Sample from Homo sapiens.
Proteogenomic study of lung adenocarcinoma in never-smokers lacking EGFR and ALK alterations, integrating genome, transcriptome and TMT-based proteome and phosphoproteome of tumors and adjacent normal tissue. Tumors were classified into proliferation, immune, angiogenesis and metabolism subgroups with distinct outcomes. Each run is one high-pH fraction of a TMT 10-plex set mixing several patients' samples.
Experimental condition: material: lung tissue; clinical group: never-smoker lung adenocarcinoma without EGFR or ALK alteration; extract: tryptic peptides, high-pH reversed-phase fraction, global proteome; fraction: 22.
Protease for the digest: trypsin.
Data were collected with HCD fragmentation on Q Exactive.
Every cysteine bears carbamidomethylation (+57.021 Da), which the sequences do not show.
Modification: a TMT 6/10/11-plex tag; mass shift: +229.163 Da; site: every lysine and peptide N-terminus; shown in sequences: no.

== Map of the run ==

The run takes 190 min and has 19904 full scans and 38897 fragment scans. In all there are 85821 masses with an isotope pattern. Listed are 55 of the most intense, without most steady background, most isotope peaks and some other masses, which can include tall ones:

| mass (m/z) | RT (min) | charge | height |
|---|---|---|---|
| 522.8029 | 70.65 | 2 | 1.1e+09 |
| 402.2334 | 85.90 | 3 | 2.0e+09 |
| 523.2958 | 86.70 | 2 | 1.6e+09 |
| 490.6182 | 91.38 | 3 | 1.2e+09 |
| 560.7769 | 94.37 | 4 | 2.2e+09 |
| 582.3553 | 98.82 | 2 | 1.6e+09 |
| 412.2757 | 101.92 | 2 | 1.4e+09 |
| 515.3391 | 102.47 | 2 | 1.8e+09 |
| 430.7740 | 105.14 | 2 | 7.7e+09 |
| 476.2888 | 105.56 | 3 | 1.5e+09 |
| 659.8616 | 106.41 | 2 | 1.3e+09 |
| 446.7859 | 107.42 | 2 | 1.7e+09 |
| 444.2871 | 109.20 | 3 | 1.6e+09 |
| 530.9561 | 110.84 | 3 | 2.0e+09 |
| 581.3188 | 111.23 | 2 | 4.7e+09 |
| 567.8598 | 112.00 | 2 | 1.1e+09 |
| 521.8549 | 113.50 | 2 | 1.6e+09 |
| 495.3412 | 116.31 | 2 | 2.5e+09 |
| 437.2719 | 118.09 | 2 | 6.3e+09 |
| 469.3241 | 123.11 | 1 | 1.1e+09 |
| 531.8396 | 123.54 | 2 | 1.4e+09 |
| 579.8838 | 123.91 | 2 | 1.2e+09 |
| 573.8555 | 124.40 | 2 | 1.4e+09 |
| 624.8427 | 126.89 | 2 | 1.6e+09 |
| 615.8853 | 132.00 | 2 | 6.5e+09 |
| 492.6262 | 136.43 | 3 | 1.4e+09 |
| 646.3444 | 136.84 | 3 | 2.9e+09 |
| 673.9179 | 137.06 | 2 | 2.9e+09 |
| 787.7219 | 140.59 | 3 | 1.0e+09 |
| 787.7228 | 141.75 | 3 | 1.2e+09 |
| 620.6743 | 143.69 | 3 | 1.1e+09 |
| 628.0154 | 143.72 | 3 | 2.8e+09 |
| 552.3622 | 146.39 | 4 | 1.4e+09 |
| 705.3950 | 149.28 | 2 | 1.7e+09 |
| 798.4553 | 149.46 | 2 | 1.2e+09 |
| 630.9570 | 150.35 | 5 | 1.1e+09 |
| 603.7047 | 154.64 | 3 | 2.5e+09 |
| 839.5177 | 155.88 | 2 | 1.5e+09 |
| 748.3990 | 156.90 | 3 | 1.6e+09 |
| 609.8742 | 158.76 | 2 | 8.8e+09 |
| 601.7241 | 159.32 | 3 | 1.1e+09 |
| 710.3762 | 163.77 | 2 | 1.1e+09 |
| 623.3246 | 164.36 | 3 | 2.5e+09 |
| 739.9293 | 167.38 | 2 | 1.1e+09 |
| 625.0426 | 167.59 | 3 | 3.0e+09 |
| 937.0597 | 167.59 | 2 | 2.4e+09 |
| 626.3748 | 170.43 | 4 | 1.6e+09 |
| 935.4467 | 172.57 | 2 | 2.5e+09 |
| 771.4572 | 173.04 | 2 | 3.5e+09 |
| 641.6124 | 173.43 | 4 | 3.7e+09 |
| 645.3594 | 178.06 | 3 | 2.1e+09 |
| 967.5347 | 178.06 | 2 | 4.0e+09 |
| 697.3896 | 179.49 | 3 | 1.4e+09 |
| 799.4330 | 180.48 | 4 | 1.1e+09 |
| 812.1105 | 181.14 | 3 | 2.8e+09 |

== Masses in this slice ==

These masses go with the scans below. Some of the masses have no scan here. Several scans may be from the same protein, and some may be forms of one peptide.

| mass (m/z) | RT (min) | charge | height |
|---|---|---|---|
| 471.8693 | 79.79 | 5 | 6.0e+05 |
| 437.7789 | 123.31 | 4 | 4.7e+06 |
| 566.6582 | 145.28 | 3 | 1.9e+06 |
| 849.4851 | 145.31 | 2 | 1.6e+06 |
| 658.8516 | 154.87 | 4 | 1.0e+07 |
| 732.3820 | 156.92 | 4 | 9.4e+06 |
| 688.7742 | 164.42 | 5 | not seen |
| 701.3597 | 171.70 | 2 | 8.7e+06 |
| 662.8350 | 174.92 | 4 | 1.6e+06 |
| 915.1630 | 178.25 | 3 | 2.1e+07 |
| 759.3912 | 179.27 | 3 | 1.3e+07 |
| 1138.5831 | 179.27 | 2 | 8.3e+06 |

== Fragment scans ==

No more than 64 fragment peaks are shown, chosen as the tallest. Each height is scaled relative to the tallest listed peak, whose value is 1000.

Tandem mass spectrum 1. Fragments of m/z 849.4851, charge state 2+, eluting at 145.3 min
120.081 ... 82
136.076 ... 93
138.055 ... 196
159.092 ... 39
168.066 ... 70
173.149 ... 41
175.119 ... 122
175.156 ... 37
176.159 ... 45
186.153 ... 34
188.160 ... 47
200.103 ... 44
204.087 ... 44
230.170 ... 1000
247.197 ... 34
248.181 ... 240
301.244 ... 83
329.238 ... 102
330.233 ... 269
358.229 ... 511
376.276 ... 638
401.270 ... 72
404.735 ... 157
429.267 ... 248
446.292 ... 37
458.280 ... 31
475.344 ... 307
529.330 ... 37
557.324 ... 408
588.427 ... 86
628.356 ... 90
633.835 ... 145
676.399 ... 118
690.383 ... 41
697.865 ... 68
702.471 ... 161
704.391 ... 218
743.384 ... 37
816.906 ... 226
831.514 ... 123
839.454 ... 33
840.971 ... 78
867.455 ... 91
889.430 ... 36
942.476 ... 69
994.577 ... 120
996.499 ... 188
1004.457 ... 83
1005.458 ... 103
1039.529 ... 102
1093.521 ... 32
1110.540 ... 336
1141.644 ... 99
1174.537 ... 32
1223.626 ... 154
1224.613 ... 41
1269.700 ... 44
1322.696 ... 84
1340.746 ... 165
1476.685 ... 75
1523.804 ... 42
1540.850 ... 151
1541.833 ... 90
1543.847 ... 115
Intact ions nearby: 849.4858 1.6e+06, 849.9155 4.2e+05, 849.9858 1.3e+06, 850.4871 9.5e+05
Candidates: {"QAQFYENIVK": "99%"}
Source protein: Dedicator of cytokinesis protein 1 (DOCK1, Q14185)
Matched peaks: 120.081 imm(F), 136.076 imm(Y), 200.103 int AQ, 230.170 whole tag, 330.233 a1, 358.229 b1, 376.276 y1, 401.270 a2, 429.267 b2, 475.344 y2, 529.330 a3, 557.324 b3, 588.427 y3, 676.399 a4, 702.471 y4, 704.391 b4, 831.514 y5, 840.971 p-NH3(2+), 867.455 b5, 994.577 y6, 996.499 b6, 1093.521 b7-NH3, 1110.540 b7, 1141.644 y7, 1223.626 b8, 1269.700 y8, 1322.696 b9, 1340.746 y9

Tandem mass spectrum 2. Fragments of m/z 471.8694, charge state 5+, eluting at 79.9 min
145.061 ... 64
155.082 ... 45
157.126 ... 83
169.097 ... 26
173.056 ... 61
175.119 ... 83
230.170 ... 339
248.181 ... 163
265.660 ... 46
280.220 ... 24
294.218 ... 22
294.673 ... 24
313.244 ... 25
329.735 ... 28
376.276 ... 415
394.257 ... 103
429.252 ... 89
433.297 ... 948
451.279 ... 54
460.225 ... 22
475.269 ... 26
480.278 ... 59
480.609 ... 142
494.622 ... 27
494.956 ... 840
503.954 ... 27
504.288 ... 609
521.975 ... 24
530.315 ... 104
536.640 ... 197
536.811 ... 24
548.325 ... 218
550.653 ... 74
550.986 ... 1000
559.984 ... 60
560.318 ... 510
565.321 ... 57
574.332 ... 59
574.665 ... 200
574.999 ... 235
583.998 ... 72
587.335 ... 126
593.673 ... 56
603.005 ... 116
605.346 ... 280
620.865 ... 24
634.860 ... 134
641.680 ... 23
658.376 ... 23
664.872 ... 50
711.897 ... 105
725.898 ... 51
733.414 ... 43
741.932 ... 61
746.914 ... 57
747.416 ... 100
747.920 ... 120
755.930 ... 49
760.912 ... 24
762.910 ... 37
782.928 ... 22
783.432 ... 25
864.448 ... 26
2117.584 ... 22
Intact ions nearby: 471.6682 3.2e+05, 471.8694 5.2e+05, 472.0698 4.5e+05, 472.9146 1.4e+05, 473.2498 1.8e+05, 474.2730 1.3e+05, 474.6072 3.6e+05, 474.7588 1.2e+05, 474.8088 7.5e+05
Candidates: {"KAEGGGGGGRPGAPAAGDGK isolated at M+1": "99%"}
Source protein: Heterogeneous nuclear ribonucleoprotein U (HNRNPU, Q00839)
Matched peaks: 145.061 int GD-CO, 155.082 int PG, 169.097 int AP, 173.056 int GD, 230.170 whole tag, 265.660 y3-H2O(2+), 294.218 b1(2+), 329.735 b2(2+), 376.276 y1, 394.257 b3(2+), 429.252 b10(3+), 433.297 y2, 451.279 b5(2+), 480.609 b12(3+), 504.288 b13(3+), 530.315 y3-H2O, 536.640 b14(3+), 536.811 b8(2+), 548.325 y3, 560.318 b15(3+), 565.321 b9(2+), 583.998 b16(3+), 587.335 y4-H2O, 603.005 b17(3+), 605.346 y4, 634.860 b10-NH3(2+), 658.376 y5-H2O, 711.897 b12-NH3(2+), 747.416 y6, 755.930 b13(2+)

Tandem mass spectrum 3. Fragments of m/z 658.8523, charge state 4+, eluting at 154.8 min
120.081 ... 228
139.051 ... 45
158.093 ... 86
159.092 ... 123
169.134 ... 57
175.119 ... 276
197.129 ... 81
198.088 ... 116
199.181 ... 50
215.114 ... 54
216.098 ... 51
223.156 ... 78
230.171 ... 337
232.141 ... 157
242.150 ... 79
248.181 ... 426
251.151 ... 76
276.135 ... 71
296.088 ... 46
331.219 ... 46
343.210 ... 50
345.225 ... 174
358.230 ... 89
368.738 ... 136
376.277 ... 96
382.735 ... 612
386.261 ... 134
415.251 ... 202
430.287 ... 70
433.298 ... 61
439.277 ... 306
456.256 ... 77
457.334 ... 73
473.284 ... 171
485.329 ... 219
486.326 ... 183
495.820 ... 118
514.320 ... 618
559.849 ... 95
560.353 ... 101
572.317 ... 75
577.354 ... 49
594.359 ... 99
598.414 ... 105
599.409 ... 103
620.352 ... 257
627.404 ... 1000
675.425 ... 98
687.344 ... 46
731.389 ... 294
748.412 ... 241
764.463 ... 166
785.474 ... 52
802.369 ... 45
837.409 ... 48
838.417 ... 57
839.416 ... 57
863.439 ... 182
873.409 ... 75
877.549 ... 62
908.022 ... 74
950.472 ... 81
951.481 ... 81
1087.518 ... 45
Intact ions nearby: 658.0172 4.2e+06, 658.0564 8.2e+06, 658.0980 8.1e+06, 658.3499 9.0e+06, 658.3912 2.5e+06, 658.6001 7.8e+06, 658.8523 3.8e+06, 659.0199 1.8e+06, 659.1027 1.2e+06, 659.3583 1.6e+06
Candidates: {"QGVLHLLQSVNM[Oxidation]DSDQFQLGR isolated at M+2": "85%"}
Source protein: Unconventional myosin-Ie (MYO1E, Q12965)
Matched peaks: 120.081 imm(F), 158.093 y1-NH3, 175.119 y1, 198.088 int QS-H2O, 215.114 y2-NH3, 216.098 int QS, 223.156 int LH-CO, 230.171 whole tag, 232.141 y2, 242.150 int LQ, 251.151 int LH, 276.135 int QF, 345.225 y3, 358.230 b1, 382.735 b5(2+), 415.251 b2, 439.277 b6(2+), 456.256 y4-NH3, 473.284 y4, 486.326 a3, 495.820 b7(2+), 514.320 b3, 559.849 b8(2+), 560.353 b8(2+)+i, 594.359 b9-H2O(2+), 599.409 a4, 620.352 y5, 627.404 b4, 731.389 y6-NH3, 748.412 y6, 764.463 b5, 863.439 y7, 877.549 b6, 950.472 y8, 951.481 y8+i

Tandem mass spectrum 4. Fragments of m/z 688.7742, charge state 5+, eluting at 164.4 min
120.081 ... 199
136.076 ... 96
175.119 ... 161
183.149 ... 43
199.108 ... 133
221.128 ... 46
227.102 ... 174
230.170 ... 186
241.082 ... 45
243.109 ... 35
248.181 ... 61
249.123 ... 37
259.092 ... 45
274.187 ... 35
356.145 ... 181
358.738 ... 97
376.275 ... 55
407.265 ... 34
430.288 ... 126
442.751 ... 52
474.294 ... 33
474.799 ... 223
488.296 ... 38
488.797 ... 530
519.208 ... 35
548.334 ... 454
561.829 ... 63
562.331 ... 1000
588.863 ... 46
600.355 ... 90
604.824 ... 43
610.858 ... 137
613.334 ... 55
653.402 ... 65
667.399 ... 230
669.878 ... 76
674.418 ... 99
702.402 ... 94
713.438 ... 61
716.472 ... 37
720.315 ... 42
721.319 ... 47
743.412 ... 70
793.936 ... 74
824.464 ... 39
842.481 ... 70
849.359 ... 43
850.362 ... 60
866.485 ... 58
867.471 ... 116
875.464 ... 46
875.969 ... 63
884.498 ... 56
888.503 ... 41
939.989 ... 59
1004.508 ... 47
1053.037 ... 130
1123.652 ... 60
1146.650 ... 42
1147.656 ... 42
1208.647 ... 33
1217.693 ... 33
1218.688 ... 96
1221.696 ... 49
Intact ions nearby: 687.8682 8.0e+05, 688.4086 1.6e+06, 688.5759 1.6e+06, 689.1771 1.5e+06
Candidates: {"EKPYFPIPEEYTFIQNVPLEDRVR isolated at M+2": "99%"}
Source protein: Heterogeneous nuclear ribonucleoprotein U (HNRNPU, Q00839)
Matched peaks: 120.081 imm(F), 136.076 imm(Y), 175.119 y1, 199.108 int PE-CO, 221.128 int TF-CO, 227.102 int PE, 230.170 whole tag, 241.082 int EE-H2O, 243.109 int QN, 249.123 int TF, 259.092 int EE, 274.187 y2, 356.145 int PEE, 358.738 b2(2+), 407.265 b3(2+), 430.288 y3, 442.751 y7(2+), 488.797 b4(2+), 519.208 int PEEY, 562.331 b5(2+), 604.824 y10-NH3(2+), 610.858 b6(2+), 613.334 y10(2+), 667.399 b7(2+), 669.878 y11(2+), 716.472 b2, 743.412 y12(2+), 793.936 y13(2+), 866.485 y7-H2O, 867.471 y7-NH3, 875.464 y14(2+), 875.969 y14(2+)+i, 884.498 y7, 939.989 y15(2+), 1004.508 y16(2+), 1053.037 y17(2+), 1123.652 b5, 1208.647 y10-NH3

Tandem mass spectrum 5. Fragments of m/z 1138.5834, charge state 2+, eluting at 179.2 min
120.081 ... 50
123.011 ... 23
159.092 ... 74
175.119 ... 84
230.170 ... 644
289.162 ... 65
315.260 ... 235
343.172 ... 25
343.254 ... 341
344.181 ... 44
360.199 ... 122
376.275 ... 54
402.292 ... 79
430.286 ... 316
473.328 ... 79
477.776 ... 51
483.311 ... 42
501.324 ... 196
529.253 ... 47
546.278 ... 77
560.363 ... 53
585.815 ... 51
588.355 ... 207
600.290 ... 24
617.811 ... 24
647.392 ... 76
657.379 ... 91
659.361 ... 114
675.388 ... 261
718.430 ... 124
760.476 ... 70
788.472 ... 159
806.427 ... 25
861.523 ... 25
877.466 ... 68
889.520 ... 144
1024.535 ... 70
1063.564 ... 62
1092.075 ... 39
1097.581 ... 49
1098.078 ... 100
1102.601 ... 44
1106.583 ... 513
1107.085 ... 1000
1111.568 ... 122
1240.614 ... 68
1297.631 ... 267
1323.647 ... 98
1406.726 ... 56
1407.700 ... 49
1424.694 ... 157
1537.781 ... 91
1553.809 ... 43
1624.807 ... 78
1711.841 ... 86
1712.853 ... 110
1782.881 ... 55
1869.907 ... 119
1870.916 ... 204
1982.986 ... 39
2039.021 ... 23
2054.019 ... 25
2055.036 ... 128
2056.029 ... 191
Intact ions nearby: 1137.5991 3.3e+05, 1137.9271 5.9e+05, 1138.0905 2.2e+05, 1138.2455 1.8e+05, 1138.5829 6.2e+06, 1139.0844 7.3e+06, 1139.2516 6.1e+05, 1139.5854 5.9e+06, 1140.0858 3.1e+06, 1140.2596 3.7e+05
Candidates: {"LSASSLTM[Oxidation]ESFAFLWAGGR": "99%"}
Source protein: Heterogeneous nuclear ribonucleoprotein U (HNRNPU, Q00839)
Matched peaks: 120.081 imm(F), 159.092 imm(W), 175.119 y1, 230.170 whole tag, 289.162 y3, 315.260 a1, 343.172 y4-NH3, 343.254 b1, 360.199 y4, 402.292 a2, 430.286 b2, 473.328 a3, 483.311 b3-H2O, 501.324 b3, 529.253 y5-NH3, 546.278 y5, 560.363 a4, 588.355 b4, 647.392 a5, 657.379 b5-H2O, 659.361 y6, 675.388 b5, 760.476 a6, 788.472 b6, 806.427 y7, 861.523 a7, 877.466 y8, 889.520 b7, 1024.535 y9, 1106.583 p-CH4SO(2+), 1107.085 p-CH4SO(2+)+i, 1111.568 y10, 1240.614 y11, 1323.647 y12-CH4SO, 1424.694 y13-CH4SO, 1537.781 y14-CH4SO, 1553.809 b13-CH4SO, 1624.807 y15-CH4SO, 1711.841 y16-CH4SO, 1712.853 y16-CH4SO+i, 1782.881 y17-CH4SO, 1869.907 y18-CH4SO, 1870.916 y18-CH4SO+i

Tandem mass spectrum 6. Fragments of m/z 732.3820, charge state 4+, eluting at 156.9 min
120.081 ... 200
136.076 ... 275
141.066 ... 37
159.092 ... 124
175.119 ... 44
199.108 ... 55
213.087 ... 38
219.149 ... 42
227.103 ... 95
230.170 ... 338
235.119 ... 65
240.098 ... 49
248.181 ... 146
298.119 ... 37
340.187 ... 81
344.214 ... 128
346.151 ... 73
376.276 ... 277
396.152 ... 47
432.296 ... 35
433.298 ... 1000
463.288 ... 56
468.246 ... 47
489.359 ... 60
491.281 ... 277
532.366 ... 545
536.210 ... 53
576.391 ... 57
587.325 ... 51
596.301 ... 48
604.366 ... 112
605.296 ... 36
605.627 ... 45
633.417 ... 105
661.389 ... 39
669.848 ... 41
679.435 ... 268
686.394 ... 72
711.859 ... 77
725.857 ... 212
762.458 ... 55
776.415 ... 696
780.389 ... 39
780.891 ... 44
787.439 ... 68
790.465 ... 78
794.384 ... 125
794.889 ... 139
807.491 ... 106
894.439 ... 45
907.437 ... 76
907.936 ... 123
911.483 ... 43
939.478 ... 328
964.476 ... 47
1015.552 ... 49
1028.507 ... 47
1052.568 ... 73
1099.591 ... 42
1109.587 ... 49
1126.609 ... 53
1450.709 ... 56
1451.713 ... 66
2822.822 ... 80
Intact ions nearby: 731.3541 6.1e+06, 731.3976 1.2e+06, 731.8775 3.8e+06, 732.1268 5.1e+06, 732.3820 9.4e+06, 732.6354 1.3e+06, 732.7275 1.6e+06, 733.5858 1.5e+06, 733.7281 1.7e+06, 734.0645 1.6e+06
Candidates: {"NFIGDYIGM[Oxidation]EEHPELQQFVGK isolated at M+1": "75%", "NFIGDYIGMEEHP[Oxidation]ELQQFVGK isolated at M+1": "15%"}
Too few site-determining ions to place the modification firmly.
Source protein: Unconventional myosin-Ie (MYO1E, Q12965)
Matched peaks (best match): 120.081 imm(F), 136.076 imm(Y), 199.108 int PE-CO, 227.103 int PE, 230.170 whole tag, 235.119 int HP, 340.187 int PEL, 344.214 b1, 376.276 y1, 396.152 int EEH, 433.298 y2, 463.288 a2, 468.246 int PELQ, 491.281 b2, 532.366 y3, 596.301 int PELQQ, 604.366 b3, 661.389 b4, 679.435 y4, 776.415 b5, 790.465 y5-NH3, 807.491 y5, 911.483 a6, 939.478 b6, 1052.568 b7, 1109.587 b8, 1450.709 b11-CH4SO, 1451.713 b11-CH4SO+i

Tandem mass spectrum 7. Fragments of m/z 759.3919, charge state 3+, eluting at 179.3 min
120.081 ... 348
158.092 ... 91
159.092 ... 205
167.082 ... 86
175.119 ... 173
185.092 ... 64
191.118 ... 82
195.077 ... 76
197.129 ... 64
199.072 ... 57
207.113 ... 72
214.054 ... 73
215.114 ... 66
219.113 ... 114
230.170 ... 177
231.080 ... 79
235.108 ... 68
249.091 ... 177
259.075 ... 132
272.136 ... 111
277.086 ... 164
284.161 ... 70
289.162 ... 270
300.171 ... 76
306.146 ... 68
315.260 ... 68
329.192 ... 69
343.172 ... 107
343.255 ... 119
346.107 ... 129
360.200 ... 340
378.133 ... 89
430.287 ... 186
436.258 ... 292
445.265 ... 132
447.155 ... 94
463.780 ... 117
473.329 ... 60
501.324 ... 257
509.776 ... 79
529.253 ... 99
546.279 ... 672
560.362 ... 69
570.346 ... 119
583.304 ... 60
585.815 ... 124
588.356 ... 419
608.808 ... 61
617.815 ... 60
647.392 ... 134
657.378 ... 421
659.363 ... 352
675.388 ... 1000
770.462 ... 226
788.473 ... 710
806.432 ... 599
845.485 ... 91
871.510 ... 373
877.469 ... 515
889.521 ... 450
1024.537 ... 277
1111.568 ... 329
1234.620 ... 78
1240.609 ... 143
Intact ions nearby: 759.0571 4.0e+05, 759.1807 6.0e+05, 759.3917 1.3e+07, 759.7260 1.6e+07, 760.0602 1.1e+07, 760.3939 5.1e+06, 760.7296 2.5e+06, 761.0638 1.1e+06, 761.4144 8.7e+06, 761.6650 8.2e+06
Same neutral mass as scan 5, in a different charge state and at about the same time. Shared peaks include that scan's y4, y5, y6, y7, y8, y9, y10 and y11.
Candidates: {"LSASSLTM[Oxidation]ESFAFLWAGGR": "99%"}
Source protein: Heterogeneous nuclear ribonucleoprotein U (HNRNPU, Q00839)
Matched peaks: 120.081 imm(F), 158.092 y1-NH3, 159.092 imm(W), 175.119 y1, 191.118 int FA-CO, 207.113 int SF-CO, 215.114 y2-NH3, 219.113 int FA, 230.170 whole tag, 231.080 int TM[Oxidation]-H2O, 235.108 int SF, 249.091 int TM[Oxidation], 259.075 int M[Oxidation]E-H2O, 272.136 y3-NH3, 277.086 int M[Oxidation]E, 289.162 y3, 300.171 int LW, 306.146 int SFA, 315.260 a1, 343.172 y4-NH3, 343.255 b1, 360.200 y4, 378.133 int TM[Oxidation]E, 430.287 b2, 473.329 a3, 501.324 b3, 529.253 y5-NH3, 546.279 y5, 560.362 a4, 570.346 b4-H2O, 588.356 b4, 647.392 a5, 657.378 b5-H2O, 659.363 y6, 675.388 b5, 770.462 b6-H2O, 788.473 b6, 806.432 y7, 871.510 b7-H2O, 877.469 y8, 889.521 b7, 1024.537 y9, 1111.568 y10, 1234.620 b10-H2O, 1240.609 y11

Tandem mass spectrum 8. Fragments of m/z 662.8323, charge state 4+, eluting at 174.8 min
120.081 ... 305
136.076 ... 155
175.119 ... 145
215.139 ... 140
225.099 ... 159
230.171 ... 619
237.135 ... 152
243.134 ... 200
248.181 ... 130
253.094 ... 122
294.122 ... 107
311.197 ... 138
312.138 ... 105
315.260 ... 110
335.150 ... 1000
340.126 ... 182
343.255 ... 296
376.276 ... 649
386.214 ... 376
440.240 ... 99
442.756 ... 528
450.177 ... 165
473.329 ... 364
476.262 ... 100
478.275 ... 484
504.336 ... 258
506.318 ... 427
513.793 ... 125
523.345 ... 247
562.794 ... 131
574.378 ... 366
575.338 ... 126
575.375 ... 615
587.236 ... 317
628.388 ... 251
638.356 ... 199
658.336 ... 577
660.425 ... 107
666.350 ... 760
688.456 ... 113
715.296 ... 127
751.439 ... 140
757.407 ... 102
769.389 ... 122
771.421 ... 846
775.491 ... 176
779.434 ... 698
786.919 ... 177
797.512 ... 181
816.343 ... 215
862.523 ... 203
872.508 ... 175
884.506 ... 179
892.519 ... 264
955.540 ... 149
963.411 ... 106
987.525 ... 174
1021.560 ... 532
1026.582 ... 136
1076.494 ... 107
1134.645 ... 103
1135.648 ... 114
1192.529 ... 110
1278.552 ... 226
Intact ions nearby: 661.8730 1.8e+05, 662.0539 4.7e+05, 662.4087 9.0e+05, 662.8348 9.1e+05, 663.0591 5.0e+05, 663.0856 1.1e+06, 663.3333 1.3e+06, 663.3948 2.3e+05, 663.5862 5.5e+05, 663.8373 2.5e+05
Candidates: {"LYCLIEIVHSDLFTQHDCR": "99%"}
Source protein: Dedicator of cytokinesis protein 1 (DOCK1, Q14185)
Matched peaks: 120.081 imm(F), 136.076 imm(Y), 175.119 y1, 215.139 int IE-CO, 225.099 int HS, 230.171 whole tag, 237.135 int VH, 243.134 int IE, 253.094 int HD, 294.122 y4(2+), 315.260 a1, 335.150 y2, 340.126 int HSD, 343.255 b1, 450.177 y3, 506.318 b2, 587.236 y4, 638.356 a3, 658.336 p-H2O(4+), 666.350 b3, 715.296 y5, 751.439 a4, 779.434 b4, 786.919 b11(2+), 816.343 y6, 892.519 b5, 963.411 y7, 1021.560 b6, 1076.494 y8, 1134.645 b7, 1135.648 b7+i, 1278.552 y10

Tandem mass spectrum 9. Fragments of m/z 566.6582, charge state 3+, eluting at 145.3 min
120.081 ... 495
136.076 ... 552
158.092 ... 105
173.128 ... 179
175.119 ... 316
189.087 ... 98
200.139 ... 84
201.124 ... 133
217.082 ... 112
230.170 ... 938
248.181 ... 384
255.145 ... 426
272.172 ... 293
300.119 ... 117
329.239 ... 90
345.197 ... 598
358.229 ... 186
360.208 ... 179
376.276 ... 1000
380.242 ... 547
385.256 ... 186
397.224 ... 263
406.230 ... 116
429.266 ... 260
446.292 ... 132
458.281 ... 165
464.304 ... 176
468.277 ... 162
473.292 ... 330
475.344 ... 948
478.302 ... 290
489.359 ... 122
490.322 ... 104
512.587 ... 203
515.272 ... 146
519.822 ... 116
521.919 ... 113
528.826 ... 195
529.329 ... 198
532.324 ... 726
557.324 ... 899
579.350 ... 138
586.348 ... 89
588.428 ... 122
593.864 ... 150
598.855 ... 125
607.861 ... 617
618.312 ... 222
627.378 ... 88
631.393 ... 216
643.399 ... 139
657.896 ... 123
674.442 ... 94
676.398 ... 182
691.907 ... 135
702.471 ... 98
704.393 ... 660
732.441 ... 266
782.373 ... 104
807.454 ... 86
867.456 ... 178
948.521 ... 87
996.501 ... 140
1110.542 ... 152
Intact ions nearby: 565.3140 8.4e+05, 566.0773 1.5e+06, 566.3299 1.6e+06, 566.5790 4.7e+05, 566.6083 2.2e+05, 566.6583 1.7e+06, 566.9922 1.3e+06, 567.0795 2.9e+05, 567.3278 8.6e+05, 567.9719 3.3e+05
Same neutral mass as scan 1, at another charge and at about the same time. Recurring here: scan 1's b4, b5, b6, b7, y1, y2, y3 and y4.
Candidates: {"QAQFYENIVK": "99%"}
Source protein: Dedicator of cytokinesis protein 1 (DOCK1, Q14185)
Matched peaks: 120.081 imm(F), 136.076 imm(Y), 230.170 whole tag, 358.229 b1, 376.276 y1, 429.266 b2, 475.344 y2, 529.329 a3, 557.324 b3, 588.428 y3, 676.398 a4, 702.471 y4, 704.393 b4, 867.456 b5, 996.501 b6, 1110.542 b7

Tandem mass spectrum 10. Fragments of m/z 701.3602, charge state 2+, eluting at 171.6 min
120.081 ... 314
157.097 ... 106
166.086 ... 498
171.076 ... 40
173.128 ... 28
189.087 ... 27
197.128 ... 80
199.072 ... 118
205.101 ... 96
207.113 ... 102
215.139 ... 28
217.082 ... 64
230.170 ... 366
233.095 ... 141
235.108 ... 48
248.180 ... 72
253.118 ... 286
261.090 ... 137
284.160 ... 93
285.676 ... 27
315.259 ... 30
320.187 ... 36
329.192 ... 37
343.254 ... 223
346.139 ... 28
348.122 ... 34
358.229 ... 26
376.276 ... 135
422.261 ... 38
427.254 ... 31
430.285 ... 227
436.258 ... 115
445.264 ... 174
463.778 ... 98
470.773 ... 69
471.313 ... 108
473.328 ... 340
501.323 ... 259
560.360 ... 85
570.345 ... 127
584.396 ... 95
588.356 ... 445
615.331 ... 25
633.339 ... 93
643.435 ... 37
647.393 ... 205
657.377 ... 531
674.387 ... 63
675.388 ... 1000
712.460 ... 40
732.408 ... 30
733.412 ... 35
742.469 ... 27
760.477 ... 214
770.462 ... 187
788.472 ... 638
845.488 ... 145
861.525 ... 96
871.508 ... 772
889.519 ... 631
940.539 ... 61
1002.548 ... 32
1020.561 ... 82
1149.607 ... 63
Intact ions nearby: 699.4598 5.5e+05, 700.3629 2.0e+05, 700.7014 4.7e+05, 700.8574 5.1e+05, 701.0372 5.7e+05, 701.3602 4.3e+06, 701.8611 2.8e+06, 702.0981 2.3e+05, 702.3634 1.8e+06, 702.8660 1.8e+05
Against scan 5, this peptide measures about 874.45 Da lighter. The peaks in common include scan 5's b1, b2, b3, b4, b5, b6 and b7.
Candidates: {"LSASSLTMESF": "99%"}
Source protein: Heterogeneous nuclear ribonucleoprotein U (HNRNPU, Q00839)
Matched peaks: 120.081 imm(F), 166.086 y1, 189.087 int ES-CO, 197.128 int LT-H2O, 199.072 int ES-H2O, 205.101 int TM-CO, 215.139 int LT, 217.082 int ES, 230.170 whole tag, 233.095 int TM, 235.108 y2-H2O, 253.118 y2, 261.090 int ME, 315.259 a1, 343.254 b1, 348.122 int MES, 430.285 b2, 473.328 a3, 501.323 b3, 560.360 a4, 570.345 b4-H2O, 588.356 b4, 647.393 a5, 657.377 b5-H2O, 675.388 b5, 760.477 a6, 770.462 b6-H2O, 788.472 b6, 861.525 a7, 871.508 b7-H2O, 889.519 b7, 1002.548 b8-H2O, 1020.561 b8, 1149.607 b9

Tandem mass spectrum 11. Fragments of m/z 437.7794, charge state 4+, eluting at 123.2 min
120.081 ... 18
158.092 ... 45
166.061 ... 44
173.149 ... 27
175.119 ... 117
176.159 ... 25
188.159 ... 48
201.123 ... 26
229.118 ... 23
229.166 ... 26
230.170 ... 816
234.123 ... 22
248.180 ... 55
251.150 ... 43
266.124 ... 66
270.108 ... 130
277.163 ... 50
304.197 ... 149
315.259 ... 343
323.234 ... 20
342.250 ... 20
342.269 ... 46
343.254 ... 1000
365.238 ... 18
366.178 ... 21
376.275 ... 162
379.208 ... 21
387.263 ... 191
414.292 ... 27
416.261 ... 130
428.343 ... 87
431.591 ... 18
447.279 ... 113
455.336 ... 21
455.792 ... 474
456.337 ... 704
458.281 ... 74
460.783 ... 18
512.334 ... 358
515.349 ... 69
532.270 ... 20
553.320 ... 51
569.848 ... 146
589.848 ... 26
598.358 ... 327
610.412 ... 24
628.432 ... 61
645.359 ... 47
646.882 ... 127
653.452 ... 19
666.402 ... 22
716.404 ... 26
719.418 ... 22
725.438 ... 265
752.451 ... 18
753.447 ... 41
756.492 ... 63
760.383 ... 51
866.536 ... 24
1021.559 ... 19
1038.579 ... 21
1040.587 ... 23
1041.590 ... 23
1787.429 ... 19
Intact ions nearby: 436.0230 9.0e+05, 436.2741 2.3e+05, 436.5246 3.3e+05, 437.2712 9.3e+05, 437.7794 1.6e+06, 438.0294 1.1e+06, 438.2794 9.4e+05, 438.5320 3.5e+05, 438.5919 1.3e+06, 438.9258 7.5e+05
Candidates: {"LLPGDIHQIRK": "99%"}
Source protein: Dedicator of cytokinesis protein 1 (DOCK1, Q14185)
Matched peaks: 201.123 int DI-CO, 229.118 int DI, 230.170 whole tag, 251.150 int IH, 266.124 int HQ, 270.108 int PGD, 304.197 y5(3+), 315.259 a1, 323.234 y3(2+), 343.254 b1, 366.178 int DIH, 376.275 y1, 379.208 int IHQ, 387.263 y4(2+), 428.343 a2, 431.591 y9(3+), 447.279 y5-NH3(2+), 455.792 y5(2+), 456.337 b2, 458.281 b10(3+), 512.334 y6(2+), 515.349 y2-NH3, 569.848 y7(2+), 589.848 y8-NH3(2+), 598.358 y8(2+), 610.412 b4, 628.432 y3-NH3, 646.882 y9(2+), 725.438 b5, 756.492 y4-NH3

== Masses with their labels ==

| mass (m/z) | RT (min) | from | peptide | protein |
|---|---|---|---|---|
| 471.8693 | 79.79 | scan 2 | KAEGGGGGGRPGAPAAGDGK isolated at M+1 | HNRNPU |
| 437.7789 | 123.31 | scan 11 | LLPGDIHQIRK | DOCK1 |
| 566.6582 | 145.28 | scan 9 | QAQFYENIVK | DOCK1 |
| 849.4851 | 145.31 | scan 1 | QAQFYENIVK | DOCK1 |
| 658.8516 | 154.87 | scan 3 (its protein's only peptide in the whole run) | QGVLHLLQSVNM[Oxidation]DSDQFQLGR isolated at M+2 | MYO1E (rests on one peptide) |
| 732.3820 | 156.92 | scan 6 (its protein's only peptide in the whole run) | NFIGDYIGM[Oxidation]EEHPELQQFVGK isolated at M+1 (site uncertain) | MYO1E (rests on one peptide) |
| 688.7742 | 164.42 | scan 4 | EKPYFPIPEEYTFIQNVPLEDRVR isolated at M+2 | HNRNPU |
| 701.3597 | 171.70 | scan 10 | LSASSLTMESF | HNRNPU |
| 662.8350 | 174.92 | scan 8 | LYCLIEIVHSDLFTQHDCR | DOCK1 |
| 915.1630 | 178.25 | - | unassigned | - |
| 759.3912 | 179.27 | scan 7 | LSASSLTM[Oxidation]ESFAFLWAGGR | HNRNPU |
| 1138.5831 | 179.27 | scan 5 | LSASSLTM[Oxidation]ESFAFLWAGGR | HNRNPU |

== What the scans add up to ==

- Scans 1, 8, 9 and 11: 3 peptides of Dedicator of cytokinesis protein 1 (DOCK1, Q14185). These scans cover residues 387-397, 838-856 and 1321-1330 of its 1865 residues.
- Scans 2, 4, 5, 7 and 10: 4 peptides of Heterogeneous nuclear ribonucleoprotein U (HNRNPU, Q00839). These scans cover residues 215-234, 306-324 and 463-486 of its 825 residues.
- Scans 3 and 6: 2 peptides of Unconventional myosin-Ie (MYO1E, Q12965). These scans cover residues 653-673 and 740-760 of its 1108 residues.